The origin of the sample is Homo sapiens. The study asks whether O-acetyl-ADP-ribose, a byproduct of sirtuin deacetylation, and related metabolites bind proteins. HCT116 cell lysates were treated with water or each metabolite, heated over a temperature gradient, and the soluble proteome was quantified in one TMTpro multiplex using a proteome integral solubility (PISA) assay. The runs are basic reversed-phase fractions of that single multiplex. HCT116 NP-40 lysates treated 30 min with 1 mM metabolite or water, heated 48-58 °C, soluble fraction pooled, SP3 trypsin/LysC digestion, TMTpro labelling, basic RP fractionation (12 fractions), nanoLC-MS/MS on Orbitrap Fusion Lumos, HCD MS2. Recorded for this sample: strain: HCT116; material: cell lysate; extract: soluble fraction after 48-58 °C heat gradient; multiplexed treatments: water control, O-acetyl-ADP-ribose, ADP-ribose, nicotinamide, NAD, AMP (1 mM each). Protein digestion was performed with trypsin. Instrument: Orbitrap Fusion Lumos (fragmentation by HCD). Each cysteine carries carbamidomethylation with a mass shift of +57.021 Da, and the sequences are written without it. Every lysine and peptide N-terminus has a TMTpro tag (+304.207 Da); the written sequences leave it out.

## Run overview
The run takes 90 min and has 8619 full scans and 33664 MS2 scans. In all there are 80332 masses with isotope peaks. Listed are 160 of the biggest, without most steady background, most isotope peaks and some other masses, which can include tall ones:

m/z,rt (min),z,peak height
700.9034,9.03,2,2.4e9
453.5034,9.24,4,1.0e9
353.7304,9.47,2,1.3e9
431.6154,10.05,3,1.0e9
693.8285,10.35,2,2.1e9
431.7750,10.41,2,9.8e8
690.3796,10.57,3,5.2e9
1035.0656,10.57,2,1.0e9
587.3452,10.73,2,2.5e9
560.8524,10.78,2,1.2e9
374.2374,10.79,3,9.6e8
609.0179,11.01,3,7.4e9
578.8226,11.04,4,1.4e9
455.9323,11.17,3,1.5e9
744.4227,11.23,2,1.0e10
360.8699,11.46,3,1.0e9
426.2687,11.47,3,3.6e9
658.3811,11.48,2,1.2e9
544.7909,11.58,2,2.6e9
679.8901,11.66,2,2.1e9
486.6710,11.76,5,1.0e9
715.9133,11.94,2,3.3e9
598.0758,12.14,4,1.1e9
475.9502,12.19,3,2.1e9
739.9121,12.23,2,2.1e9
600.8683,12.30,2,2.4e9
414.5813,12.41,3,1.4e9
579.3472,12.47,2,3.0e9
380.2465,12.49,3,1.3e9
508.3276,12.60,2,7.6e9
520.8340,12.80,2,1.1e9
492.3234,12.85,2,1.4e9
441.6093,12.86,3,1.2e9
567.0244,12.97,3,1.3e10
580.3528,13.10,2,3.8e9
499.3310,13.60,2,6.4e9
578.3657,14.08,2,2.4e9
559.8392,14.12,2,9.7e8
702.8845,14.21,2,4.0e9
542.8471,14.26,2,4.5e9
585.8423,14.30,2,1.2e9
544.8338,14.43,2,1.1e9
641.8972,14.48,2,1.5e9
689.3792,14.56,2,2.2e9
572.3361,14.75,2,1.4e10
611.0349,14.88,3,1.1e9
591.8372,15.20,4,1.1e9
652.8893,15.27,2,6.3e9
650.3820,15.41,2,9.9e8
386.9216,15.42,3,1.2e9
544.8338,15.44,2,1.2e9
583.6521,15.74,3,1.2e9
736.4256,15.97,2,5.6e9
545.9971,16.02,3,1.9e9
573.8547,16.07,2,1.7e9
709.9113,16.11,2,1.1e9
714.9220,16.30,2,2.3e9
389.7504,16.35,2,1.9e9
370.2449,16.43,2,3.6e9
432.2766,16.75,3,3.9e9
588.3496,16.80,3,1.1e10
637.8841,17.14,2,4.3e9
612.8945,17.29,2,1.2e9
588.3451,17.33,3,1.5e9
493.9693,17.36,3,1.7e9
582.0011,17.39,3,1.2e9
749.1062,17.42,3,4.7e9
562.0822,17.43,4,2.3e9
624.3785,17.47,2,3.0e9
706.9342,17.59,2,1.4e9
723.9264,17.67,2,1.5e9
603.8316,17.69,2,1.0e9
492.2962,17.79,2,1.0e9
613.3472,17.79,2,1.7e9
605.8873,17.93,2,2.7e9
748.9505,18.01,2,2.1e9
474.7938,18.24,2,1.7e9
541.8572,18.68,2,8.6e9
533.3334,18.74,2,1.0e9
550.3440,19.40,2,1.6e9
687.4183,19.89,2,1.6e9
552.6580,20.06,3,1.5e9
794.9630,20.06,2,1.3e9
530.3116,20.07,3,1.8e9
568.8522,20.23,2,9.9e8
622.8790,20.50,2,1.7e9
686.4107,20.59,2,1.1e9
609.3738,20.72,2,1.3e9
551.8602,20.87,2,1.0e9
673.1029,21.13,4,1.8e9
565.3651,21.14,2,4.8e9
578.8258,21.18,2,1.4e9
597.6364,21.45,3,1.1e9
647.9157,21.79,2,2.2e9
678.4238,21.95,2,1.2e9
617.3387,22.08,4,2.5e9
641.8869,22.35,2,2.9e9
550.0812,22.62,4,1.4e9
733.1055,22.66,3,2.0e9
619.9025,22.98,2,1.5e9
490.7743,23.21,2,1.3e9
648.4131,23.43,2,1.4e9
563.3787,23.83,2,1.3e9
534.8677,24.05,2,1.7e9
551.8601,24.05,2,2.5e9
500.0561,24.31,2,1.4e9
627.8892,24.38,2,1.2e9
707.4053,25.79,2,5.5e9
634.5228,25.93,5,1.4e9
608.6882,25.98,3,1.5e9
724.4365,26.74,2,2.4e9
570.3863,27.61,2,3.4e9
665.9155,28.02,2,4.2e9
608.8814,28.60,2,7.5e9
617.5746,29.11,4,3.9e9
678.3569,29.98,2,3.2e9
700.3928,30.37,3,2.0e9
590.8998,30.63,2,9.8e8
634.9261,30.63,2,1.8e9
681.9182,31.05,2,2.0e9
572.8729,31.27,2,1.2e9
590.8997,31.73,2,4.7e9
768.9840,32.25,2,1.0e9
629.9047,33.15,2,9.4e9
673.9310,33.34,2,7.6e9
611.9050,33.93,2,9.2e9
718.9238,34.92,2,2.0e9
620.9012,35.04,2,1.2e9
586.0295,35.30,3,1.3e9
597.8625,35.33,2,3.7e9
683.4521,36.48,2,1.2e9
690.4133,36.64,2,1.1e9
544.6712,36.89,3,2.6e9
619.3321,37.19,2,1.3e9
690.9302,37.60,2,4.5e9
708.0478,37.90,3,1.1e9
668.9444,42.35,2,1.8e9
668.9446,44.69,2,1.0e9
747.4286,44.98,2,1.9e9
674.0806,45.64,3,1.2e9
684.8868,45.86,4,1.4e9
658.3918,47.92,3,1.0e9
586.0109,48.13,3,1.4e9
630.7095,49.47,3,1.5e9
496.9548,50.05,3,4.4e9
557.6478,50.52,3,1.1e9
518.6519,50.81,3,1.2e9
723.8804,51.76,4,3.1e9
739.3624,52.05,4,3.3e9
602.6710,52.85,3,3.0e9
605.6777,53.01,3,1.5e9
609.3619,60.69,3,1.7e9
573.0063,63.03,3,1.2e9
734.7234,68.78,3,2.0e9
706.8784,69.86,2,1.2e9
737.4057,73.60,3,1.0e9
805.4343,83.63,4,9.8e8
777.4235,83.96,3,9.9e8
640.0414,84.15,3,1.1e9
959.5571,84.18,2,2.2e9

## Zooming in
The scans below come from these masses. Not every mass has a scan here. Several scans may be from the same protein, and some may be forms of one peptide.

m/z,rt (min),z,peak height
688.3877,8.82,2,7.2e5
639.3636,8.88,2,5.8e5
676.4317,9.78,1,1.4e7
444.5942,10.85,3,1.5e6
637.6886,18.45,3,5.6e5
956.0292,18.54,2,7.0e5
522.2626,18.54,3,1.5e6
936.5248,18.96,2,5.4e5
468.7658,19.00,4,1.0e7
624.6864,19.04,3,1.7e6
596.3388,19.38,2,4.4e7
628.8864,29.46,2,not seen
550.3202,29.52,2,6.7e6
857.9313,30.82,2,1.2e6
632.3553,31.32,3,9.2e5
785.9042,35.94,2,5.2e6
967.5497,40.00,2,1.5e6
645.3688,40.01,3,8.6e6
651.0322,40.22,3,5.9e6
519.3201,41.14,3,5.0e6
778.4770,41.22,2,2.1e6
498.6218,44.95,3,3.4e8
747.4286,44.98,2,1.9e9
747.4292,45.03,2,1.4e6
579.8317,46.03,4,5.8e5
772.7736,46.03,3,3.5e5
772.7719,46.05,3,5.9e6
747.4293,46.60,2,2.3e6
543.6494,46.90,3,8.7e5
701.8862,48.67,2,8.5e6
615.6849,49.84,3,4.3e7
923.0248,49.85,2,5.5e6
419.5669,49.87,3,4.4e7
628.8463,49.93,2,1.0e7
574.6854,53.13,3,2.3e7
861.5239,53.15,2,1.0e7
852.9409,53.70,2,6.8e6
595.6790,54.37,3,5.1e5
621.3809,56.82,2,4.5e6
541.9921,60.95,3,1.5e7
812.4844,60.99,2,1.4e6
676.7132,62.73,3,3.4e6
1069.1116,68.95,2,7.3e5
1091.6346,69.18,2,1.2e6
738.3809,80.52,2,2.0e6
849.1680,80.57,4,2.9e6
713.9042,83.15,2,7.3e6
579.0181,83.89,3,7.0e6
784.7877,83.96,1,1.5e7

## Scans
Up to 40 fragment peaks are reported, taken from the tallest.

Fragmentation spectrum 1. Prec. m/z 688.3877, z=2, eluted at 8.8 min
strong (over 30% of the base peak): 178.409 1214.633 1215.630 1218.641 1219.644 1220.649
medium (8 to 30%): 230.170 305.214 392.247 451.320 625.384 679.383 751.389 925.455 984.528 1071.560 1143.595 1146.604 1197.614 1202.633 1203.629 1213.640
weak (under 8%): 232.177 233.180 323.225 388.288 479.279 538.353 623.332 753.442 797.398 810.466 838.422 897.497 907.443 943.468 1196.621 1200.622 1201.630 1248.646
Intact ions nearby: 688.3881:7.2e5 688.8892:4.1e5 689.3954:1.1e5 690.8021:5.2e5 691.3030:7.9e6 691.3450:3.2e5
Identified fragments:
* 451.320 = y(1)+
* 538.353 = y(2)+
* 625.384 = y(3)+
* 753.442 = y(4)+
* 810.466 = y(5)+
* 897.497 = y(6)+
* 984.528 = y(7)+
* 392.247 = b(1)+
* 479.279 = b(2)+
* 623.332 = b(4)+
* 751.389 = b(5)+
* 838.422 = b(6)+
* 925.455 = b(7)+
* 907.443 = b(7)-H2O+
* 679.383 = prec-H2O++
* 305.214 = whole tag
What it could be:
1) SSSGQSSK, very high, 99%
Source protein: Adenomatous polyposis coli protein (APC, P25054) (or a close relative)

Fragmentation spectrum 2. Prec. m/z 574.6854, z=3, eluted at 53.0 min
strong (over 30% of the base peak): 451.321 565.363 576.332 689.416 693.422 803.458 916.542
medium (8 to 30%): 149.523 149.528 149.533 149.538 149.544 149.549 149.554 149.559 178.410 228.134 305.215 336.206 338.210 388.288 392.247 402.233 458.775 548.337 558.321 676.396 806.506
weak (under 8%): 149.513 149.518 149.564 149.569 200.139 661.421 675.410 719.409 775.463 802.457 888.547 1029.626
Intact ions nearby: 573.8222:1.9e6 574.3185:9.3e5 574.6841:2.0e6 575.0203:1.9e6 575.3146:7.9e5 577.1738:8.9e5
Identified fragments:
* 451.321 = y(1)+
* 565.363 = y(2)+
* 693.422 = y(3)+
* 806.506 = y(4)+
* 392.247 = b(1)+
* 576.332 = b(3)+
* 689.416 = b(4)+
* 803.458 = b(5)+
* 916.542 = b(6)+
* 1029.626 = b(7)+
* 675.410 = y(3)-H2O+
* 676.396 = y(3)-NH3+
* 558.321 = b(3)-H2O+
* 548.337 = a(3)+
* 661.421 = a(4)+
* 775.463 = a(5)+
* 888.547 = a(6)+
* 200.139 = internal LN-CO
* 228.134 = internal LN
* 305.215 = whole tag
What it could be:
1) SPSLNLLQNK, very high, 99%
Source protein: Receptor-interacting serine/threonine-protein kinase 2 (RIPK2, O43353)

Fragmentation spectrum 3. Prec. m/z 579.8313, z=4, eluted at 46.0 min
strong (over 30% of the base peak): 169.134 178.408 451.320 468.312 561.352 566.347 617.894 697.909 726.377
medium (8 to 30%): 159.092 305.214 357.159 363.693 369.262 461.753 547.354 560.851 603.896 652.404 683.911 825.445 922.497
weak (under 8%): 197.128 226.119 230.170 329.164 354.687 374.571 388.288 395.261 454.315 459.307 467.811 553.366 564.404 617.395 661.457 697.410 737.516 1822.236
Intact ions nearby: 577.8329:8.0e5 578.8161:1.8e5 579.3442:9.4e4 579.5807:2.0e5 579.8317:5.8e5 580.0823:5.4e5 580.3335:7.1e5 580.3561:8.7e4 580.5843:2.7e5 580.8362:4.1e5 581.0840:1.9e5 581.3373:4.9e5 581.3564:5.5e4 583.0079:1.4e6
Identified fragments:
* 451.320 = y(1)+
* 566.347 = y(2)+
* 726.377 = y(3)+
* 363.693 = y(3)++
* 825.445 = y(4)+
* 922.497 = y(5)+
* 461.753 = y(5)++
* 737.516 = b(1)+
* 369.262 = b(1)++
* 468.312 = b(3)++
* 561.352 = b(4)++
* 617.894 = b(5)++
* 697.909 = b(6)++
* 354.687 = y(3)-H2O++
* 459.307 = b(3)-H2O++
* 169.134 = internal PV-CO
* 197.128 = internal PV
* 357.159 = internal CPV
* 159.092 = imm W
* 305.214 = whole tag
What it could be:
1) KPTWICPVCDK, very high, 99%
Source protein: E3 SUMO-protein ligase PIAS2 (PIAS2, O75928)

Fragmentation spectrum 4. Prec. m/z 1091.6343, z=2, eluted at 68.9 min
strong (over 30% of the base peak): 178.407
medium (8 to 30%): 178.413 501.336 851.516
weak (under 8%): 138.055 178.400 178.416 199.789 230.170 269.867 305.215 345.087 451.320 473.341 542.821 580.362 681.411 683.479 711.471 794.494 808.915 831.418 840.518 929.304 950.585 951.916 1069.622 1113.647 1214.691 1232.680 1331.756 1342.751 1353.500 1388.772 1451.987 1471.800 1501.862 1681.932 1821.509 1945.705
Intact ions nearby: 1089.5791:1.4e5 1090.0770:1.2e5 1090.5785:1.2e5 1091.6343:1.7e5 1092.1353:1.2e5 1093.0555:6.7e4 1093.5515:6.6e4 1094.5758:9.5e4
Identified fragments:
* 451.320 = y(1)+
* 580.362 = y(2)+
* 681.411 = y(3)+
* 794.494 = y(4)+
* 851.516 = y(5)+
* 950.585 = y(6)+
* 1113.647 = y(7)+
* 1214.691 = y(8)+
* 1342.751 = y(9)+
* 1471.800 = y(10)+
* 1681.932 = y(12)+
* 501.336 = b(2)+
* 711.471 = b(4)+
* 840.518 = b(5)+
* 1069.622 = b(7)+
* 1232.680 = b(8)+
* 1331.756 = b(9)+
* 1388.772 = b(10)+
* 1501.862 = b(11)+
* 473.341 = a(2)+
* 683.479 = a(4)+
* 305.215 = whole tag
What it could be:
1) PVPLEQTYVGITEK, very high, 99%
Source protein: U5 small nuclear ribonucleoprotein 200 kDa helicase (SNRNP200, O75643)

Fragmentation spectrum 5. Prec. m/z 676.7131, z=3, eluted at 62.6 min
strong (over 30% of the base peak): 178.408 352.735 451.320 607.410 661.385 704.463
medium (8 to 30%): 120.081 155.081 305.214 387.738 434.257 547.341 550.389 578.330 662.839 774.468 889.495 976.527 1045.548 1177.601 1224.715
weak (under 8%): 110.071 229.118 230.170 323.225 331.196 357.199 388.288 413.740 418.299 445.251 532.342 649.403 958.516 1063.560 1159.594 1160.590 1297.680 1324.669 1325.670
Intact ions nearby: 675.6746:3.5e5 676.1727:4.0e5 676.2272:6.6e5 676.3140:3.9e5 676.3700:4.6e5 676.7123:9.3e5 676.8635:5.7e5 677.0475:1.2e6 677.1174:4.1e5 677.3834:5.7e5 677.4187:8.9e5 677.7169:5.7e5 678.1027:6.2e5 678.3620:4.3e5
Identified fragments:
* 451.320 = y(1)+
* 550.389 = y(2)+
* 607.410 = y(3)+
* 704.463 = y(4)+
* 352.735 = y(4)++
* 434.257 = b(1)+
* 547.341 = b(2)+
* 661.385 = b(3)+
* 774.468 = b(4)+
* 889.495 = b(5)+
* 976.527 = b(6)+
* 1063.560 = b(7)+
* 1177.601 = b(8)+
* 1324.669 = b(9)+
* 958.516 = b(6)-H2O+
* 1045.548 = b(7)-H2O+
* 1159.594 = b(8)-H2O+
* 155.081 = internal PG
* 229.118 = internal LD
* 120.081 = imm F
* 305.214 = whole tag
* 1160.590 = b(8)-H2O+ 13C
* 1325.670 = b(9)+ 13C
What it could be:
1) ELNLDSSNFPGVK, very high, 99%
Source protein: Adenomatous polyposis coli protein (APC, P25054)

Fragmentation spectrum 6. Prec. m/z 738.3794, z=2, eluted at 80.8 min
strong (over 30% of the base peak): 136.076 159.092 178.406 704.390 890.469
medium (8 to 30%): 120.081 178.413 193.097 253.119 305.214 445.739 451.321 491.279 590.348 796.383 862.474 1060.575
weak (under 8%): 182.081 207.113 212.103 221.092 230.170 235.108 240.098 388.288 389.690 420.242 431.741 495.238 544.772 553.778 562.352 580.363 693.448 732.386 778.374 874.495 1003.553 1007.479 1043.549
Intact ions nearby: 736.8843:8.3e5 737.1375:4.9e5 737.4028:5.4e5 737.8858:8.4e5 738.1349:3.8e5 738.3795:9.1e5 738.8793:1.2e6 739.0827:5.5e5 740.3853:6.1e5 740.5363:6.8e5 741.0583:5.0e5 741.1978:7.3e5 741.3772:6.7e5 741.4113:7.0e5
Identified fragments:
* 182.081 = y(1)+
* 253.119 = y(2)+
* 420.242 = b(1)+
* 491.279 = b(2)+
* 590.348 = b(3)+
* 704.390 = b(4)+
* 890.469 = b(5)+
* 1003.553 = b(6)+
* 1060.575 = b(7)+
* 235.108 = y(2)-H2O+
* 1043.549 = b(7)-NH3+
* 562.352 = a(3)+
* 862.474 = a(5)+
* 193.097 = internal GY-CO
* 221.092 = internal GY
* 136.076 = imm Y
* 159.092 = imm W
* 305.214 = whole tag
What it could be:
1) DAVNWLGYAY, very high, 99%
Source protein: U5 small nuclear ribonucleoprotein 200 kDa helicase (SNRNP200, O75643)

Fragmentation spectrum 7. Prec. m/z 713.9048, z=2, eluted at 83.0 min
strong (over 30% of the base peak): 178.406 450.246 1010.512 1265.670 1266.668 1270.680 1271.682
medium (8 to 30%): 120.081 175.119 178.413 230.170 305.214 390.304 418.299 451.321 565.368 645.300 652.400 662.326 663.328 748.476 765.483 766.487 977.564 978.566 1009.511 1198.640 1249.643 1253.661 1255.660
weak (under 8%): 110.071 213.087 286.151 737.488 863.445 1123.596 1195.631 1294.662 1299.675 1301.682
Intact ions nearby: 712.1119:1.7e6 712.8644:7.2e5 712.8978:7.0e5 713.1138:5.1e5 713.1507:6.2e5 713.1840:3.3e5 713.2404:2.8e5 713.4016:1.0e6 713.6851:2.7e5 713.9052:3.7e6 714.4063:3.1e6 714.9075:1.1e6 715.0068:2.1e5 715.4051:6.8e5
Identified fragments:
* 175.119 = y(1)+
* 450.246 = y(3)+
* 662.326 = y(5)+
* 1009.511 = y(8)+
* 418.299 = b(1)+
* 565.368 = b(2)+
* 652.400 = b(3)+
* 765.483 = b(4)+
* 977.564 = b(6)+
* 286.151 = y(2)-NH3+
* 645.300 = y(5)-NH3+
* 390.304 = a(1)+
* 737.488 = a(4)+
* 120.081 = imm F
* 305.214 = whole tag
What it could be:
1) LFSIPDFQR, very high, 99%
Source protein: Ubiquitin carboxyl-terminal hydrolase 5 (USP5, P45974)

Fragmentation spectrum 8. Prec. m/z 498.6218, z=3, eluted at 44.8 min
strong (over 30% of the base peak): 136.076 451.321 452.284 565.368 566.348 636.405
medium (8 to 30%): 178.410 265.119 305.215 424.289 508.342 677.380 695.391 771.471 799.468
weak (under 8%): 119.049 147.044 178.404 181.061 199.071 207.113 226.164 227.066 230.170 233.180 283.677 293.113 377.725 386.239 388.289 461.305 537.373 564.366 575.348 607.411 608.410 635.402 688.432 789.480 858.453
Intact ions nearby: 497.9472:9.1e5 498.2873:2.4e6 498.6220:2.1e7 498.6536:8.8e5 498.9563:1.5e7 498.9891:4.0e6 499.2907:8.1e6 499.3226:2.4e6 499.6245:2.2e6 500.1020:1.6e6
Identified fragments:
* 451.321 = y(1)+
* 226.164 = y(1)++
* 566.348 = y(2)+
* 283.677 = y(2)++
* 695.391 = y(3)+
* 858.453 = y(4)+
* 452.284 = b(1)+
* 565.368 = b(2)+
* 636.405 = b(3)+
* 799.468 = b(4)+
* 677.380 = y(3)-H2O+
* 424.289 = a(1)+
* 537.373 = a(2)+
* 608.410 = a(3)+
* 771.471 = a(4)+
* 265.119 = internal YE-CO
* 293.113 = internal YE
* 136.076 = imm Y
* 305.215 = whole tag
What it could be:
1) FLAYEDK, very high, 99%
Source protein: Lactoylglutathione lyase (GLO1, Q04760)

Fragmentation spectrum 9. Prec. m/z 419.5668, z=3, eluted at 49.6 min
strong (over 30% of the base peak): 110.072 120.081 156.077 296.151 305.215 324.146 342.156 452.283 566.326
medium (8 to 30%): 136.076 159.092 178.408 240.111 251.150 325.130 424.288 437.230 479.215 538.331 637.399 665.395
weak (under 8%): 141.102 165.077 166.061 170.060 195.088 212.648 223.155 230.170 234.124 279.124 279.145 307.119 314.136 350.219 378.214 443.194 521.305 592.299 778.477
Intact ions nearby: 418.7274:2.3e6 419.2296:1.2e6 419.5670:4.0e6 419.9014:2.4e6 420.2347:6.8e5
Identified fragments:
* 156.077 = y(1)+
* 342.156 = y(2)+
* 479.215 = y(3)+
* 240.111 = y(3)++
* 592.299 = y(4)+
* 452.283 = b(1)+
* 566.326 = b(2)+
* 665.395 = b(3)+
* 778.477 = b(4)+
* 324.146 = y(2)-H2O+
* 424.288 = a(1)+
* 538.331 = a(2)+
* 637.399 = a(3)+
* 223.155 = internal LH-CO
* 251.150 = internal LH
* 350.219 = internal VLH
* 437.230 = internal LHW
* 110.072 = imm H
* 120.081 = imm F
* 159.092 = imm W
* 305.215 = whole tag
What it could be:
1) FNVLHWH, very high, 99%
Source protein: Beta-hexosaminidase subunit beta (HEXB, P07686)

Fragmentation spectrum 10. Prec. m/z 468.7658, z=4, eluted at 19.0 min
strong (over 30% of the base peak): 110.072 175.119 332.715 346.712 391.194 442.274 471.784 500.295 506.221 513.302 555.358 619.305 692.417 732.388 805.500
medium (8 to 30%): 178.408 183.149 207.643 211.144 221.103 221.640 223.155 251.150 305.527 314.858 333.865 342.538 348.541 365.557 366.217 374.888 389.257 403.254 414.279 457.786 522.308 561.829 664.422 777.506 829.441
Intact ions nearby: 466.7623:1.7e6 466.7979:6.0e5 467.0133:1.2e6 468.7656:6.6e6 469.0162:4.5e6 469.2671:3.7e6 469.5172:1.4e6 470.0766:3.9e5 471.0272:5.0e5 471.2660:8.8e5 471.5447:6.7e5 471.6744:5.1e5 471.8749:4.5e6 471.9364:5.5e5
Identified fragments:
* 175.119 = y(1)+
* 391.194 = y(3)+
* 506.221 = y(4)+
* 619.305 = y(5)+
* 732.388 = y(6)+
* 829.441 = y(7)+
* 442.274 = b(1)+
* 221.640 = b(1)++
* 555.358 = b(2)+
* 692.417 = b(3)+
* 346.712 = b(3)++
* 805.500 = b(4)+
* 403.254 = b(4)++
* 471.784 = b(5)++
* 314.858 = b(5)+++
* 522.308 = b(6)++
* 348.541 = b(6)+++
* 513.302 = b(6)-H2O++
* 561.829 = b(7)-H2O++
* 414.279 = a(1)+
* 664.422 = a(3)+
* 777.506 = a(4)+
* 183.149 = internal PL-CO
* 211.144 = internal PL
* 223.155 = internal LH-CO
* 251.150 = internal LH
* 110.072 = imm H
What it could be:
1) HLHIHTPLLDSER, very high, 99%
Source protein: Receptor-interacting serine/threonine-protein kinase 2 (RIPK2, O43353)

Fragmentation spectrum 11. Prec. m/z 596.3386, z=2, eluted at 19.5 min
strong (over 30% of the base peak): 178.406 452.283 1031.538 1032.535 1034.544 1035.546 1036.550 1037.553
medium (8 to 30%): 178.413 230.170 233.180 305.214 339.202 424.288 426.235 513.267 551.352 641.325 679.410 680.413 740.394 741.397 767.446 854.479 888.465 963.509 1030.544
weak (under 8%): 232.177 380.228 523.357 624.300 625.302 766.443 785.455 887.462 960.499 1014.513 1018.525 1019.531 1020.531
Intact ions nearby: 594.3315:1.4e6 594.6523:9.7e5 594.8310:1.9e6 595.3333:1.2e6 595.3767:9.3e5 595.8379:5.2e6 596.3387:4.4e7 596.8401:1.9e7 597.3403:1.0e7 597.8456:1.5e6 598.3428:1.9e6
Identified fragments: -
What it could be: unidentified

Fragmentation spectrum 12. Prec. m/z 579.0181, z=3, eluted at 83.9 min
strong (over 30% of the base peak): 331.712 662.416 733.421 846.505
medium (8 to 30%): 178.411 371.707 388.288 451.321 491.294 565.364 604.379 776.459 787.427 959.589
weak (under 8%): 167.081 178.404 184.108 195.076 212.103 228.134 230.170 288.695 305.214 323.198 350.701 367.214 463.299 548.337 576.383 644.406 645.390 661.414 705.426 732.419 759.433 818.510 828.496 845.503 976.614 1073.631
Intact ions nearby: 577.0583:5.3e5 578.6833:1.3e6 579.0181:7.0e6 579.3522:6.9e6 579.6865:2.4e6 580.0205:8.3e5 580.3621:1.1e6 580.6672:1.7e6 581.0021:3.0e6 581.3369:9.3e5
Identified fragments:
* 451.321 = y(1)+
* 565.364 = y(2)+
* 662.416 = y(3)+
* 331.712 = y(3)++
* 776.459 = y(4)+
* 491.294 = b(1)+
* 604.379 = b(2)+
* 733.421 = b(3)+
* 846.505 = b(4)+
* 959.589 = b(5)+
* 1073.631 = b(6)+
* 548.337 = y(2)-NH3+
* 644.406 = y(3)-H2O+
* 645.390 = y(3)-NH3+
* 323.198 = y(3)-NH3++
* 759.433 = y(4)-NH3+
* 828.496 = b(4)-H2O+
* 463.299 = a(1)+
* 576.383 = a(2)+
* 705.426 = a(3)+
* 818.510 = a(4)+
* 184.108 = internal NP-CO
* 212.103 = internal NP
* 228.134 = internal LN
* 305.214 = whole tag
What it could be:
1) WIEILNPNK, very high, 99%
Source protein: Lactoylglutathione lyase (GLO1, Q04760)

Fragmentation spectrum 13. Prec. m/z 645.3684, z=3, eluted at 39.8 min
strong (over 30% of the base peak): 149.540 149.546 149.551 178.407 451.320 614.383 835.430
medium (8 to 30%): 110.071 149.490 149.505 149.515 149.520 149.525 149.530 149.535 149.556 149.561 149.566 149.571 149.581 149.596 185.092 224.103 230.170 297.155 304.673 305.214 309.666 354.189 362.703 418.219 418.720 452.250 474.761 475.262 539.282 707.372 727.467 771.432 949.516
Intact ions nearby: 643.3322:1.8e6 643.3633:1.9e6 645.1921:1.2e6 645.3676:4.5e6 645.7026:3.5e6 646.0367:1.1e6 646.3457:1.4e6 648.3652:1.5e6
Identified fragments:
* 451.320 = y(1)+
* 614.383 = y(2)+
* 727.467 = y(3)+
* 452.250 = b(1)+
* 539.282 = b(2)+
* 707.372 = b(4)+
* 835.430 = b(5)+
* 771.432 = b(5)-CH4SO+
* 297.155 = internal PAQ
* 305.214 = whole tag
What it could be:
1) M(ox)SPAQLGTTIYK, very high, 99%
Source protein: Succinate--CoA ligase [ADP/GDP-forming] subunit alpha, mitochondrial (SUCLG1, P53597)

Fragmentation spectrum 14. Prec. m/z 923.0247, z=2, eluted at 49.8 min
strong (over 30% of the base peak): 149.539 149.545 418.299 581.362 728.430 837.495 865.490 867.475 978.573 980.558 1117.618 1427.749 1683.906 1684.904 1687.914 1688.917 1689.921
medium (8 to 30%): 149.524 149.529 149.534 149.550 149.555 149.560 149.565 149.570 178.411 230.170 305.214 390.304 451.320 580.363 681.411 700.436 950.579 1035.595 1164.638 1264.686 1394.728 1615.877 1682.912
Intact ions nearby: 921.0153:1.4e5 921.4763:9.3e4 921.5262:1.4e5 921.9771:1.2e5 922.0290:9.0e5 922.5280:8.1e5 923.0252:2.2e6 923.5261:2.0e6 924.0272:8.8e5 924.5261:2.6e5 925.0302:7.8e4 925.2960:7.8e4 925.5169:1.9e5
Identified fragments:
* 451.320 = y(1)+
* 580.363 = y(2)+
* 681.411 = y(3)+
* 867.475 = y(5)+
* 980.558 = y(6)+
* 1117.618 = y(7)+
* 1264.686 = y(8)+
* 1427.749 = y(9)+
* 418.299 = b(1)+
* 581.362 = b(2)+
* 728.430 = b(3)+
* 865.490 = b(4)+
* 978.573 = b(5)+
* 1035.595 = b(6)+
* 1164.638 = b(7)+
* 1394.728 = b(9)+
* 390.304 = a(1)+
* 700.436 = a(3)+
* 837.495 = a(4)+
* 950.579 = a(5)+
* 305.214 = whole tag
What it could be:
1) LYFHIGETEK, very high, 99%
Source protein: Transmembrane emp24 domain-containing protein 9 (TMED9, Q9BVK6) (or a close relative)

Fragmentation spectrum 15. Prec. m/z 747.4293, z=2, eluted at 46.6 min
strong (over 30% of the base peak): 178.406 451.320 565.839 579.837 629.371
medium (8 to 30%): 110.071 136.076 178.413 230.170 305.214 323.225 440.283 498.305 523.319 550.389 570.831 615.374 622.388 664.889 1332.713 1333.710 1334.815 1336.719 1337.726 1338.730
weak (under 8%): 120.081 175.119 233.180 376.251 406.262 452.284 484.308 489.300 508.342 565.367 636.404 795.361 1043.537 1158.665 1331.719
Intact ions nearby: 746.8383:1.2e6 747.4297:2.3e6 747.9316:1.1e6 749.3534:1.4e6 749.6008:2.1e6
Identified fragments:
* 451.320 = y(1)+
* 452.284 = b(1)+
* 565.367 = b(2)+
* 636.404 = b(3)+
* 1043.537 = b(6)+
* 120.081 = imm F
* 136.076 = imm Y
* 305.214 = whole tag
What it could be:
1) FLAYEDK, very low, 35%
Source protein: Lactoylglutathione lyase (GLO1, Q04760), if the peptide is right

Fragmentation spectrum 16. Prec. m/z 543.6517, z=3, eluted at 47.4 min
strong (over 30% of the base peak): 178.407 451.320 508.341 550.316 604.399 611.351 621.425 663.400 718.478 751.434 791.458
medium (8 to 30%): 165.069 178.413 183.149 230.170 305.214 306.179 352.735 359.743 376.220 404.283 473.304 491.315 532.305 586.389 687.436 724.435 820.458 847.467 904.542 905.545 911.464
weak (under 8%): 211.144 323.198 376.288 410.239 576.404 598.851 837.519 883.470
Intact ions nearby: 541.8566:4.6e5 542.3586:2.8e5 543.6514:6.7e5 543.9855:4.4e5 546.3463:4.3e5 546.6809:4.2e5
Identified fragments:
* 451.320 = y(1)+
* 508.341 = y(2)+
* 621.425 = y(3)+
* 718.478 = y(4)+
* 359.743 = y(4)++
* 404.283 = b(1)+
* 491.315 = b(2)+
* 604.399 = b(3)+
* 751.434 = b(4)+
* 911.464 = b(5)+
* 473.304 = b(2)-H2O+
* 586.389 = b(3)-H2O+
* 687.436 = b(4)-CH4SO+
* 847.467 = b(5)-CH4SO+
* 376.288 = a(1)+
* 576.404 = a(3)+
* 883.470 = a(5)+
* 183.149 = internal PL-CO
* 211.144 = internal PL
* 305.214 = whole tag
What it could be:
1) VSLM(ox)CPLGK, very high, 99%
Source protein: E3 SUMO-protein ligase PIAS2 (PIAS2, O75928) (or a close relative)
Probable second peptide in the scan: TGSLQLICK, 3+, precursor 543.33. Ions: b(3)+ 550.316, y(2)+ 611.351, b(4)+ 663.400, y(3)+ 724.435, b(5)+ 791.458, y(4)+ 837.519, b(6)+ 904.542

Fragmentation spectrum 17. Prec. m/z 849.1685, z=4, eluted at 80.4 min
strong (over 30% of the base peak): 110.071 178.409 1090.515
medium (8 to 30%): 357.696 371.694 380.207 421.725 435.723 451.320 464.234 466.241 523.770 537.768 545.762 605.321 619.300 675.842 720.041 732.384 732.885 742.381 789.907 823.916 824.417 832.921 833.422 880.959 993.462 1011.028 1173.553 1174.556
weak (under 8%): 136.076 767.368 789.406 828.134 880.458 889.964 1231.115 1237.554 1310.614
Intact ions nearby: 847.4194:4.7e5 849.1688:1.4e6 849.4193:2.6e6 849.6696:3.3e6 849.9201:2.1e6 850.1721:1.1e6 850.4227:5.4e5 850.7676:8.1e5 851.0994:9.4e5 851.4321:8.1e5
Identified fragments:
* 466.241 = y(3)+
* 767.368 = y(6)+
* 993.462 = y(8)+
* 1090.515 = y(9)+
* 545.762 = y(9)++
* 1237.554 = y(10)+
* 605.321 = b(3)+
* 742.381 = b(4)+
* 371.694 = b(4)++
* 435.723 = b(5)++
* 464.234 = b(6)++
* 537.768 = b(7)++
* 619.300 = b(8)++
* 675.842 = b(9)++
* 732.384 = b(10)++
* 789.406 = b(11)++
* 832.921 = b(12)++
* 833.422 = b(19)+++
* 1173.553 = y(10)-CH4SO+
* 1310.614 = y(11)-CH4SO+
* 823.916 = b(12)-H2O++
* 880.458 = b(13)-H2O++
* 110.071 = imm H
* 136.076 = imm Y
* 732.885 = b(10)++ 13C
* 789.907 = b(11)++ 13C
* 824.417 = b(12)-H2O++ 13C
* 880.959 = b(13)-H2O++ 13C
* 1174.556 = y(10)-CH4SO+ 13C
What it could be:
1) ANDHQGFYLLNSIIEHM(ox)PPESVDQYR, very high, 99%
Source protein: Exportin-2 (CSE1L, P55060)

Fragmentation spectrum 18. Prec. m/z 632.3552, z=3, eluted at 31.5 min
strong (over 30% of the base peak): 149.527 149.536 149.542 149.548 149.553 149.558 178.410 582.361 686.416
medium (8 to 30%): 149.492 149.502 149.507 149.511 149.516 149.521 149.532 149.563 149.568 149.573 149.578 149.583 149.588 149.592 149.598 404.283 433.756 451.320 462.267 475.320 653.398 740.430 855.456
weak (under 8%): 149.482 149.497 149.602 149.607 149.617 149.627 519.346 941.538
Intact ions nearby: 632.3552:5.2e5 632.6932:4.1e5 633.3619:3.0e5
Identified fragments:
* 451.320 = y(1)+
* 582.361 = y(2)+
* 653.398 = y(3)+
* 740.430 = y(4)+
* 855.456 = y(5)+
* 404.283 = b(1)+
* 475.320 = b(2)+
* 686.416 = b(4)+
* 941.538 = b(7)+
What it could be:
1) VAPNPTGVDSAMK, very high, 99%
Source protein: Epidermal growth factor-like protein 7 (EGFL7, Q9UHF1)

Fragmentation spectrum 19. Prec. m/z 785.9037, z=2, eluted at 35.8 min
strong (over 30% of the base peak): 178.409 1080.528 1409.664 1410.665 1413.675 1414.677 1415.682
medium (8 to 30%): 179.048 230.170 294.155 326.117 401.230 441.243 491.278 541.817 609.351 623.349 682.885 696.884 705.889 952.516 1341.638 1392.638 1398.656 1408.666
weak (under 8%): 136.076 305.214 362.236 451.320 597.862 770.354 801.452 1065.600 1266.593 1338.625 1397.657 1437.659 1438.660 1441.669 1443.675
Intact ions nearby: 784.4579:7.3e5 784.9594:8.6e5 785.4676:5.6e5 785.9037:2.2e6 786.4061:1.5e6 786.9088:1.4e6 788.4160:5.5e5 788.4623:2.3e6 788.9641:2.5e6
Identified fragments:
* 179.048 = y(1)+
* 326.117 = y(2)+
* 770.354 = y(6)+
* 1080.528 = y(9)+
* 362.236 = b(1)+
* 491.278 = b(2)+
* 801.452 = b(5)+
* 401.230 = b(5)++
* 541.817 = b(8)++
* 623.349 = b(9)++
* 696.884 = b(10)++
* 441.243 = b(6)-NH3++
* 952.516 = b(7)-NH3+
* 1065.600 = b(8)-NH3+
* 136.076 = imm Y
* 305.214 = whole tag
What it could be:
1) GEPGRPALYFC, very high, 99%
Source protein: 5-hydroxymethyl-dUMP N-hydrolase (DNPH1, O43598)

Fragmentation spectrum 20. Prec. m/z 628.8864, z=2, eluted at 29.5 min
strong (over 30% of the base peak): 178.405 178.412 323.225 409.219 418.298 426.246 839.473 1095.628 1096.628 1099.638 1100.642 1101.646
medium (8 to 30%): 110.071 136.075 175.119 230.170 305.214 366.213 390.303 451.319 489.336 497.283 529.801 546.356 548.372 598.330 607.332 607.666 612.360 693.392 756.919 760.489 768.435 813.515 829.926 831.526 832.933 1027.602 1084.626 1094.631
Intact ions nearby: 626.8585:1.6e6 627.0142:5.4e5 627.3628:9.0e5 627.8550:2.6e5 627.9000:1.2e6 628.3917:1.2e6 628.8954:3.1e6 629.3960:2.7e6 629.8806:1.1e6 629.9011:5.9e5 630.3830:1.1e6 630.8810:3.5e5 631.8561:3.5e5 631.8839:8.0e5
Identified fragments:
* 175.119 = y(1)+
* 426.246 = y(4)+
* 497.283 = y(5)+
* 598.330 = y(6)+
* 768.435 = y(8)+
* 839.473 = y(9)+
* 418.298 = b(1)+
* 489.336 = b(2)+
* 546.356 = b(3)+
* 760.489 = b(5)+
* 831.526 = b(6)+
* 409.219 = y(4)-NH3+
* 813.515 = b(6)-H2O+
* 390.303 = a(1)+
* 305.214 = whole tag
What it could be:
1) IAGLTAPPGR, very high, 99%
Source protein: Succinate--CoA ligase [ADP/GDP-forming] subunit alpha, mitochondrial (SUCLG1, P53597)

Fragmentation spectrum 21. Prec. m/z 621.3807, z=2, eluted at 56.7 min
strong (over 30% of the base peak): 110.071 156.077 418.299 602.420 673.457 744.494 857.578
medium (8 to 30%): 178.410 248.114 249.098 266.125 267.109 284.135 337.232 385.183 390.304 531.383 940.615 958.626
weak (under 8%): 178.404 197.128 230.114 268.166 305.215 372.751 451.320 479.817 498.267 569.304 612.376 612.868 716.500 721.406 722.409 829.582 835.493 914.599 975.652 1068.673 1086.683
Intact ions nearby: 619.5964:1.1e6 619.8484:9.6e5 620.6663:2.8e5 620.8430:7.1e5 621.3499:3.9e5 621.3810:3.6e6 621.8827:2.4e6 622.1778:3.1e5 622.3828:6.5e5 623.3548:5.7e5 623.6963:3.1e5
Identified fragments:
* 156.077 = y(1)+
* 284.135 = y(2)+
* 385.183 = y(3)+
* 498.267 = y(4)+
* 569.304 = y(5)+
* 418.299 = b(1)+
* 531.383 = b(2)+
* 602.420 = b(3)+
* 673.457 = b(4)+
* 744.494 = b(5)+
* 857.578 = b(6)+
* 958.626 = b(7)+
* 1086.683 = b(8)+
* 266.125 = y(2)-H2O+
* 267.109 = y(2)-NH3+
* 940.615 = b(7)-H2O+
* 1068.673 = b(8)-H2O+
* 390.304 = a(1)+
* 716.500 = a(5)+
* 829.582 = a(6)+
* 612.376 = prec-H2O++
* 612.868 = prec-NH3++
* 230.114 = internal TQ
* 110.071 = imm H
* 305.215 = whole tag
What it could be:
1) ILAAALTQH, very high, 99%
Source protein: Stomatin-like protein 2, mitochondrial (STOML2, Q9UJZ1)

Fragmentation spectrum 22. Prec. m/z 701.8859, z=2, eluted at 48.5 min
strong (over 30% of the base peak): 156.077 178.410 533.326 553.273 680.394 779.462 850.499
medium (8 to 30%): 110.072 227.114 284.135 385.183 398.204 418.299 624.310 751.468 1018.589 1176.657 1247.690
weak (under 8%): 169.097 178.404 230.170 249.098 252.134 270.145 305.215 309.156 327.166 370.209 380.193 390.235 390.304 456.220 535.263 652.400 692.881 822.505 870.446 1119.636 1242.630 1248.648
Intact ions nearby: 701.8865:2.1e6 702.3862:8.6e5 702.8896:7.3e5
Identified fragments:
* 156.077 = y(1)+
* 227.114 = y(2)+
* 284.135 = y(3)+
* 385.183 = y(4)+
* 456.220 = y(5)+
* 553.273 = y(6)+
* 624.310 = y(7)+
* 870.446 = y(9)+
* 418.299 = b(1)+
* 533.326 = b(2)+
* 680.394 = b(3)+
* 779.462 = b(4)+
* 850.499 = b(5)+
* 1018.589 = b(7)+
* 1119.636 = b(8)+
* 1176.657 = b(9)+
* 1247.690 = b(10)+
* 535.263 = y(6)-H2O+
* 390.304 = a(1)+
* 652.400 = a(3)+
* 751.468 = a(4)+
* 822.505 = a(5)+
* 692.881 = prec-H2O++
* 169.097 = internal AP
* 252.134 = internal PAT-H2O
* 270.145 = internal PAT
* 327.166 = internal PATG
* 398.204 = internal PATGA
* 110.072 = imm H
* 305.215 = whole tag
What it could be:
1) LDFVAPATGAH, very high, 99%
Source protein: U5 small nuclear ribonucleoprotein 200 kDa helicase (SNRNP200, O75643)

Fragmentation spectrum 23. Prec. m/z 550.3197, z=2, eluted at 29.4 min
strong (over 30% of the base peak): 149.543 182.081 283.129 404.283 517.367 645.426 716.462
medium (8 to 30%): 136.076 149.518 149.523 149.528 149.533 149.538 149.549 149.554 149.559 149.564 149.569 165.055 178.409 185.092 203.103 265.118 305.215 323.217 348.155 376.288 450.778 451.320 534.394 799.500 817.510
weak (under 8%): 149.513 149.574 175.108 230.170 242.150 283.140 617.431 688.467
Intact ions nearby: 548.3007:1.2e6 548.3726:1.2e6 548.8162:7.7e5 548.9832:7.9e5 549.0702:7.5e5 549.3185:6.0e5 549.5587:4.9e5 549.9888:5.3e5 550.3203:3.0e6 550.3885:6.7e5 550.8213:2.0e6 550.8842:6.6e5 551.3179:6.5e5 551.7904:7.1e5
Identified fragments:
* 182.081 = y(1)+
* 283.129 = y(2)+
* 404.283 = b(1)+
* 517.367 = b(2)+
* 645.426 = b(3)+
* 716.462 = b(4)+
* 817.510 = b(5)+
* 265.118 = y(2)-H2O+
* 799.500 = b(5)-H2O+
* 376.288 = a(1)+
* 617.431 = a(3)+
* 688.467 = a(4)+
* 175.108 = internal TT-CO
* 185.092 = internal TT-H2O
* 203.103 = internal TT
* 242.150 = internal IQ
* 136.076 = imm Y
* 305.215 = whole tag
What it could be:
1) VIQATTY, very high, 99%
Source protein: Protein farnesyltransferase subunit beta (FNTB, P49356)

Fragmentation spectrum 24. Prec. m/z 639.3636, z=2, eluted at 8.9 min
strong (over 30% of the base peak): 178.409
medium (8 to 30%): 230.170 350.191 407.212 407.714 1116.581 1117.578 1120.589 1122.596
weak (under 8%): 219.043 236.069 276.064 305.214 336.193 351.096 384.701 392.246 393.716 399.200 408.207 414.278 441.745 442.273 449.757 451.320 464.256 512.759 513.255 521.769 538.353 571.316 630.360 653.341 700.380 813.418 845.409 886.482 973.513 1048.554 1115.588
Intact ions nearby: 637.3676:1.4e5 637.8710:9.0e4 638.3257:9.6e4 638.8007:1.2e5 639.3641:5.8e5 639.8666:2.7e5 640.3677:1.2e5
Identified fragments:
* 451.320 = y(1)+
* 538.353 = y(2)+
* 886.482 = y(6)+
* 392.246 = b(1)+
* 653.341 = b(4)+
* 630.360 = prec-H2O++
* 305.214 = whole tag
What it could be:
1) SSSSSSK, high, 90%
Source protein: Adenomatous polyposis coli protein (APC, P25054) (or a close relative)

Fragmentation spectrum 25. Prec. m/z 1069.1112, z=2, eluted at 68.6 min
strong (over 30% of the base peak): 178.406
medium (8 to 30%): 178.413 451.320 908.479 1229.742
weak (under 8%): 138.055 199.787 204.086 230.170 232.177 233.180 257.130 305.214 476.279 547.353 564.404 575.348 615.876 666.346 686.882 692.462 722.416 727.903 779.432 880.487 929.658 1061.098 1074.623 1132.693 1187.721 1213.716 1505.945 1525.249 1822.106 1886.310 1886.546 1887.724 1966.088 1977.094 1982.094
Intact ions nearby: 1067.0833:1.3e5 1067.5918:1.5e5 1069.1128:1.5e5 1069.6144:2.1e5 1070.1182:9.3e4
Identified fragments:
* 451.320 = y(1)+
* 564.404 = y(2)+
* 692.462 = y(3)+
* 1132.693 = y(7)+
* 1229.742 = y(8)+
* 476.279 = b(2)+
* 575.348 = b(3)+
* 722.416 = b(4)+
* 779.432 = b(5)+
* 908.479 = b(6)+
* 547.353 = a(3)+
* 880.487 = a(6)+
* 666.346 = internal PPTELQ
* 305.214 = whole tag
What it could be:
1) GNVFGEPPTELQIK, very high, 99%
Source protein: Centrosome and spindle pole-associated protein 1 (CSPP1, Q1MSJ5)

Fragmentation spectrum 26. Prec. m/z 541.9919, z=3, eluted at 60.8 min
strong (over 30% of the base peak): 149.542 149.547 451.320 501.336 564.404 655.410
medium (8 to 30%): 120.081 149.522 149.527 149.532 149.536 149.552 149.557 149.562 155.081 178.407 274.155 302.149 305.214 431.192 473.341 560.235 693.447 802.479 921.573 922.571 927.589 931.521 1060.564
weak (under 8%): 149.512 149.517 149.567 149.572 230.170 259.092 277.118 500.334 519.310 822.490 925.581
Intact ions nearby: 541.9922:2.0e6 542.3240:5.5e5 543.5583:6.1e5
Identified fragments:
* 451.320 = y(1)+
* 564.404 = y(2)+
* 693.447 = y(3)+
* 822.490 = y(4)+
* 501.336 = b(2)+
* 655.410 = b(4)+
* 802.479 = b(5)+
* 931.521 = b(6)+
* 1060.564 = b(7)+
* 473.341 = a(2)+
* 155.081 = internal PG
* 259.092 = internal EE
* 277.118 = internal FE
* 302.149 = internal PGF
* 431.192 = internal PGFE
* 560.235 = internal PGFEE
* 120.081 = imm F
* 305.214 = whole tag
What it could be:
1) PVPGFEELK, very high, 99%
Source protein: Protein farnesyltransferase subunit beta (FNTB, P49356)

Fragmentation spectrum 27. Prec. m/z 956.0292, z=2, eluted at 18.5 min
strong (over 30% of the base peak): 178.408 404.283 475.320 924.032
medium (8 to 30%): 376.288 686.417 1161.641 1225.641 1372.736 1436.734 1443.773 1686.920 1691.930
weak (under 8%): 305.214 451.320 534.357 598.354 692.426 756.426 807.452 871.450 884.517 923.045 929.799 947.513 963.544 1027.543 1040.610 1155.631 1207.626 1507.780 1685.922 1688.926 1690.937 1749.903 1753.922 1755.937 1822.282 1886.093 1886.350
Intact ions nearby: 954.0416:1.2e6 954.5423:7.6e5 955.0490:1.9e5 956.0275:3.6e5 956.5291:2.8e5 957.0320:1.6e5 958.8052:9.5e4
Against scan 18, this peptide measures about 16.00 Da heavier. Shared peaks include that scan's b(1)+, b(2)+, b(4)+ and y(1)+. Moved by the same mass: scan 18's y(2)+ to 598.354, y(4)+ to 756.426, y(5)+ to 871.450.
Identified fragments:
* 451.320 = y(1)+
* 598.354 = y(2)+
* 756.426 = y(4)+
* 871.450 = y(5)+
* 1027.543 = y(7)+
* 1225.641 = y(9)+
* 1436.734 = y(11)+
* 1507.780 = y(12)+
* 404.283 = b(1)+
* 475.320 = b(2)+
* 686.417 = b(4)+
* 884.517 = b(6)+
* 1040.610 = b(8)+
* 1155.631 = b(9)+
* 534.357 = y(2)-CH4SO+
* 692.426 = y(4)-CH4SO+
* 807.452 = y(5)-CH4SO+
* 963.544 = y(7)-CH4SO+
* 1161.641 = y(9)-CH4SO+
* 1207.626 = y(9)-H2O+
* 1372.736 = y(11)-CH4SO+
* 1443.773 = y(12)-CH4SO+
* 376.288 = a(1)+
* 924.032 = prec-CH4SO++
* 947.513 = prec-NH3++
* 305.214 = whole tag
What it could be:
1) VAPNPTGVDSAM(ox)K, very high, 99%
Source protein: Epidermal growth factor-like protein 7 (EGFL7, Q9UHF1)

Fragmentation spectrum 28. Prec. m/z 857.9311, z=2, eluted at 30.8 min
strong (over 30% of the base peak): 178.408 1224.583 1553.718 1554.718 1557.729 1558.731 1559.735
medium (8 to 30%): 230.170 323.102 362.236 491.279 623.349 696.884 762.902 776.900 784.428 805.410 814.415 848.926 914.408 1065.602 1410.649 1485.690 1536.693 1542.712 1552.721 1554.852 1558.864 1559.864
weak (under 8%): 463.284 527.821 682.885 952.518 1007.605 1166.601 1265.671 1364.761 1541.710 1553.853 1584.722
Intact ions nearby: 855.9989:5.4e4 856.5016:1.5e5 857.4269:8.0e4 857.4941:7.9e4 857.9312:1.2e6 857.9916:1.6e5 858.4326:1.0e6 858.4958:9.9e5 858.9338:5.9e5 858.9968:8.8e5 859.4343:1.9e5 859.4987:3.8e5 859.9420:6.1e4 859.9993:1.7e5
Relative to scan 19, this peptide measures about 144.05 Da heavier. Recurring here: that scan's b(1)+, b(2)+, b(9)++ and b(10)++. Moved by the same mass: scan 19's y(1)+ to 323.102 (y(3)+ here), y(6)+ to 914.408 (y(8)+ here), y(9)+ to 1224.583 (y(11)+ here).
Identified fragments:
* 323.102 = y(3)+
* 914.408 = y(8)+
* 1224.583 = y(11)+
* 362.236 = b(1)+
* 491.279 = b(2)+
* 623.349 = b(9)++
* 696.884 = b(10)++
* 776.900 = b(11)++
* 805.410 = b(12)++
* 784.428 = b(5)-NH3+
* 952.518 = b(7)-NH3+
* 1065.602 = b(8)-NH3+
* 463.284 = a(2)+
* 848.926 = prec-H2O++
What it could be:
1) GEPGRPALYFCGS, very high, 99%
Source protein: 5-hydroxymethyl-dUMP N-hydrolase (DNPH1, O43598)

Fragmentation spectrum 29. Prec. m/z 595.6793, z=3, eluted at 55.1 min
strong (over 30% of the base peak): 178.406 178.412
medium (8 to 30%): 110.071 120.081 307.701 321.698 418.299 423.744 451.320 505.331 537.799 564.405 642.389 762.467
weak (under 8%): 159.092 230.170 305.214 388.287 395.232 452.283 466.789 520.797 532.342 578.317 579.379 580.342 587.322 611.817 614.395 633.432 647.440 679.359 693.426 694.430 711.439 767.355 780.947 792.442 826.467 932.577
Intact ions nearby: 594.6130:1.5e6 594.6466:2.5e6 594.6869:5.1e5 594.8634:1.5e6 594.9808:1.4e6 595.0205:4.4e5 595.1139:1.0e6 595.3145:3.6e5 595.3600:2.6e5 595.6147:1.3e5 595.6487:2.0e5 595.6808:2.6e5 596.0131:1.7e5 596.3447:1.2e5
Identified fragments:
* 451.320 = y(1)+
* 564.405 = y(2)+
* 711.439 = y(3)+
* 826.467 = y(4)+
* 418.299 = b(1)+
* 505.331 = b(2)+
* 642.389 = b(3)+
* 321.698 = b(3)++
* 395.232 = b(4)++
* 423.744 = b(5)++
* 537.799 = b(7)++
* 647.440 = y(3)-CH4SO+
* 693.426 = y(3)-H2O+
* 762.467 = y(4)-CH4SO+
* 932.577 = y(6)-CH4SO+
* 614.395 = a(3)+
* 110.071 = imm H
* 120.081 = imm F
* 305.214 = whole tag
What it could be:
1) LSHFGIDM(ox)LK, very high, 99%
Source protein: Ubiquitin carboxyl-terminal hydrolase 5 (USP5, P45974)

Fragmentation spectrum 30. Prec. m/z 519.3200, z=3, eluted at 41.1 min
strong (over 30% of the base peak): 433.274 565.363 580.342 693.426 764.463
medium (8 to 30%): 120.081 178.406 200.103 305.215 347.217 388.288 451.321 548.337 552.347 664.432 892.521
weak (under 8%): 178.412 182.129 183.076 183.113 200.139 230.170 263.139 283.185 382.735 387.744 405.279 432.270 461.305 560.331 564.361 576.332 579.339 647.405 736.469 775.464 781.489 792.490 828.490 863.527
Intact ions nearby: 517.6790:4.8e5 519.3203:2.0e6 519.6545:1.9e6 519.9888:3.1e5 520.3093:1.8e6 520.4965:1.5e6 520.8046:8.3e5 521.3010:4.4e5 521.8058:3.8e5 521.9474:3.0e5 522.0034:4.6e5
Identified fragments:
* 451.321 = y(1)+
* 565.363 = y(2)+
* 283.185 = y(2)++
* 664.432 = y(3)+
* 792.490 = y(4)+
* 863.527 = y(5)+
* 432.270 = y(5)++
* 433.274 = b(1)+
* 580.342 = b(2)+
* 693.426 = b(3)+
* 764.463 = b(4)+
* 892.521 = b(5)+
* 548.337 = y(2)-NH3+
* 647.405 = y(3)-NH3+
* 775.464 = y(4)-NH3+
* 405.279 = a(1)+
* 552.347 = a(2)+
* 736.469 = a(4)+
* 200.103 = internal AQ
* 120.081 = imm F
* 305.215 = whole tag
What it could be:
1) QFLAQVNK, very high, 99%
Source protein: 2'-5'-oligoadenylate synthase 3 (OAS3, Q9Y6K5)

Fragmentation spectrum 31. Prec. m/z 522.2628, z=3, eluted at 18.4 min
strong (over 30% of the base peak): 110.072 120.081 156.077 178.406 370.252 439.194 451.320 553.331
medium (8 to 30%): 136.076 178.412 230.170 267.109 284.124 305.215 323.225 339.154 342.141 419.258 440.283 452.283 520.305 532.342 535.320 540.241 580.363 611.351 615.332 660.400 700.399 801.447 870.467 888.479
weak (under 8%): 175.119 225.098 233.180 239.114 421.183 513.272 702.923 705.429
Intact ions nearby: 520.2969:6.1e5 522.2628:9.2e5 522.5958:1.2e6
Identified fragments:
* 156.077 = y(1)+
* 342.141 = y(3)+
* 439.194 = y(4)+
* 540.241 = y(5)+
* 339.154 = y(6)++
* 452.283 = b(1)+
* 553.331 = b(2)+
* 700.399 = b(3)+
* 801.447 = b(4)+
* 888.479 = b(5)+
* 513.272 = b(6)++
* 267.109 = y(2)-H2O+
* 421.183 = y(4)-H2O+
* 535.320 = b(2)-H2O+
* 870.467 = b(5)-H2O+
* 225.098 = internal SH
* 239.114 = internal HT
* 284.124 = internal PGE
* 110.072 = imm H
* 120.081 = imm F
* 305.215 = whole tag
What it could be:
1) FTFTSHTPGEH, very high, 99%
Source protein: Transmembrane emp24 domain-containing protein 9 (TMED9, Q9BVK6)

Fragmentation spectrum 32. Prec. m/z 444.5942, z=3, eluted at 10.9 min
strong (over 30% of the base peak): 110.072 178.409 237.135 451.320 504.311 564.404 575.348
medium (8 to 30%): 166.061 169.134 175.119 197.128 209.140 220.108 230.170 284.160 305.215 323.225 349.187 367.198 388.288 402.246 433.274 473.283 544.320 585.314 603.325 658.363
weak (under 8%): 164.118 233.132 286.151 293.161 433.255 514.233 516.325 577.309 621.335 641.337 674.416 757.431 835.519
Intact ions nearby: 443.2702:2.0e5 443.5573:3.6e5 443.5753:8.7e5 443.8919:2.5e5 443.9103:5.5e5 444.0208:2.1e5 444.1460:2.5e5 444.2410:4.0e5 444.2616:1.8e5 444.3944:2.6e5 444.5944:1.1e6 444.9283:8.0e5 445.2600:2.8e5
Identified fragments:
* 175.119 = y(1)+
* 402.246 = y(3)+
* 473.283 = y(4)+
* 544.320 = y(5)+
* 658.363 = y(6)+
* 757.431 = y(7)+
* 433.274 = b(1)+
* 504.311 = b(2)+
* 575.348 = b(3)+
* 674.416 = b(4)+
* 286.151 = y(2)-NH3+
* 641.337 = y(6)-NH3+
* 305.215 = whole tag
What it could be:
1) QAAVNAAVQR, very high, 99%
Source protein: Adenomatous polyposis coli protein (APC, P25054)

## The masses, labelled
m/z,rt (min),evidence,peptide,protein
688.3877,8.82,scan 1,SSSGQSSK,APC (or a close relative)
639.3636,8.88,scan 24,SSSSSSK,APC (or a close relative)
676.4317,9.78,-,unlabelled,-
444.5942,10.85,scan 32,QAAVNAAVQR,APC
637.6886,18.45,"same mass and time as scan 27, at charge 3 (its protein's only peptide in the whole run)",VAPNPTGVDSAM(ox)K,EGFL7 (rests on one peptide)
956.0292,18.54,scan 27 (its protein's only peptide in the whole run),VAPNPTGVDSAM(ox)K,EGFL7 (rests on one peptide)
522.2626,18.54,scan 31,FTFTSHTPGEH,TMED9
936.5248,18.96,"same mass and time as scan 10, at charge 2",HLHIHTPLLDSER,RIPK2
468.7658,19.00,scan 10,HLHIHTPLLDSER,RIPK2
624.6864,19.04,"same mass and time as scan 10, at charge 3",HLHIHTPLLDSER,RIPK2
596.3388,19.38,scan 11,unlabelled,-
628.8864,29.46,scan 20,IAGLTAPPGR,SUCLG1
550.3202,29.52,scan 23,VIQATTY,FNTB
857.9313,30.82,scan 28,GEPGRPALYFCGS,DNPH1
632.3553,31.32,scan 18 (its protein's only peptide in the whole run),VAPNPTGVDSAMK,EGFL7 (rests on one peptide)
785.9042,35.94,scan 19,GEPGRPALYFC,DNPH1
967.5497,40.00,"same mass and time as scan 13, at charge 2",M(ox)SPAQLGTTIYK,SUCLG1
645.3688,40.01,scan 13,M(ox)SPAQLGTTIYK,SUCLG1
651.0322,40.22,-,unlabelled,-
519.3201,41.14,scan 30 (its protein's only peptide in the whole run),QFLAQVNK,OAS3 (rests on one peptide)
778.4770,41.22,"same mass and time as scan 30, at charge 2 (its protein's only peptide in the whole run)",QFLAQVNK,OAS3 (rests on one peptide)
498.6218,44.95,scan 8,FLAYEDK,GLO1
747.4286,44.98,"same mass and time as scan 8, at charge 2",FLAYEDK,GLO1
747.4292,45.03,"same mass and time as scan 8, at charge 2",FLAYEDK,GLO1
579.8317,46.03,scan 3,KPTWICPVCDK,PIAS2
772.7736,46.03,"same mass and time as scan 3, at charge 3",KPTWICPVCDK,PIAS2
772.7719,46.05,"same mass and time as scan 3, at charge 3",KPTWICPVCDK,PIAS2
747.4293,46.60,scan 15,FLAYEDK (only a guess),"GLO1, if the peptide is right"
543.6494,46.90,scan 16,VSLM(ox)CPLGK,PIAS2 (or a close relative)
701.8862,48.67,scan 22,LDFVAPATGAH,SNRNP200
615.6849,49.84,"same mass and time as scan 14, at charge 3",LYFHIGETEK,TMED9 (or a close relative)
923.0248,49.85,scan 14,LYFHIGETEK,TMED9 (or a close relative)
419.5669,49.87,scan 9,FNVLHWH,HEXB
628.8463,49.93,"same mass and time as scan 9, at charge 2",FNVLHWH,HEXB
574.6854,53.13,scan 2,SPSLNLLQNK,RIPK2
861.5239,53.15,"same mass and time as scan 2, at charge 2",SPSLNLLQNK,RIPK2
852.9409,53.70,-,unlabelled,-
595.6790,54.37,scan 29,LSHFGIDM(ox)LK,USP5
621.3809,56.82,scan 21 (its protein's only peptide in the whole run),ILAAALTQH,STOML2 (rests on one peptide)
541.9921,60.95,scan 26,PVPGFEELK,FNTB
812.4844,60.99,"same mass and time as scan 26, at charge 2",PVPGFEELK,FNTB
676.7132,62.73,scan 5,ELNLDSSNFPGVK,APC
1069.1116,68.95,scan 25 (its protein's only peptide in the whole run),GNVFGEPPTELQIK,CSPP1 (rests on one peptide)
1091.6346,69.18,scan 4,PVPLEQTYVGITEK,SNRNP200
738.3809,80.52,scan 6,DAVNWLGYAY,SNRNP200
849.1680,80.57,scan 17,ANDHQGFYLLNSIIEHM(ox)PPESVDQYR,CSE1L
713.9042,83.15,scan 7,LFSIPDFQR,USP5
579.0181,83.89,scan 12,WIEILNPNK,GLO1
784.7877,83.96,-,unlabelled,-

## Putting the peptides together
- Scans 1, 5, 24 and 32: 4 peptides of Adenomatous polyposis coli protein (APC, P25054). These scans cover residues 74-86, 1200-1207, 1469-1478 and 2763-2769 of its 2843 residues. 2 of the peptides could also come from a close relative.
- Scans 2 and 10: 2 peptides of Receptor-interacting serine/threonine-protein kinase 2 (RIPK2, O43353). These scans cover residues 48-60 and 529-538 of its 540 residues.
- Scans 3 and 16: 2 peptides of E3 SUMO-protein ligase PIAS2 (PIAS2, O75928). These scans cover residues 342-350 and 380-390 of its 621 residues. 1 of the peptides could also come from a close relative.
- Scans 4, 6 and 22: 3 peptides of U5 small nuclear ribonucleoprotein 200 kDa helicase (SNRNP200, O75643). These scans cover residues 682-695, 915-924 and 2092-2102 of its 2136 residues.
- Scans 7 and 29: 2 peptides of Ubiquitin carboxyl-terminal hydrolase 5 (USP5, P45974). These scans cover residues 276-285 and 344-352 of its 858 residues.
- Scans 8 and 12: 2 peptides of Lactoylglutathione lyase (GLO1, Q04760). These scans cover residues 72-78 and 171-179 of its 184 residues. Scan 15 may belong here too.
- Scans 13 and 20: 2 peptides of Succinate--CoA ligase [ADP/GDP-forming] subunit alpha, mitochondrial (SUCLG1, P53597). These scans cover residues 286-295 and 327-338 of its 346 residues.
- Scans 14 and 31: 2 peptides of Transmembrane emp24 domain-containing protein 9 (TMED9, Q9BVK6). These scans cover residues 38-47 and 108-118 of its 235 residues. 1 of the peptides could also come from a close relative.
- Scans 19 and 28: 2 peptides of 5-hydroxymethyl-dUMP N-hydrolase (DNPH1, O43598). These scans cover residues 16-28 of its 174 residues.
- Scans 23 and 26: 2 peptides of Protein farnesyltransferase subunit beta (FNTB, P49356). These scans cover residues 408-414 and 419-427 of its 437 residues.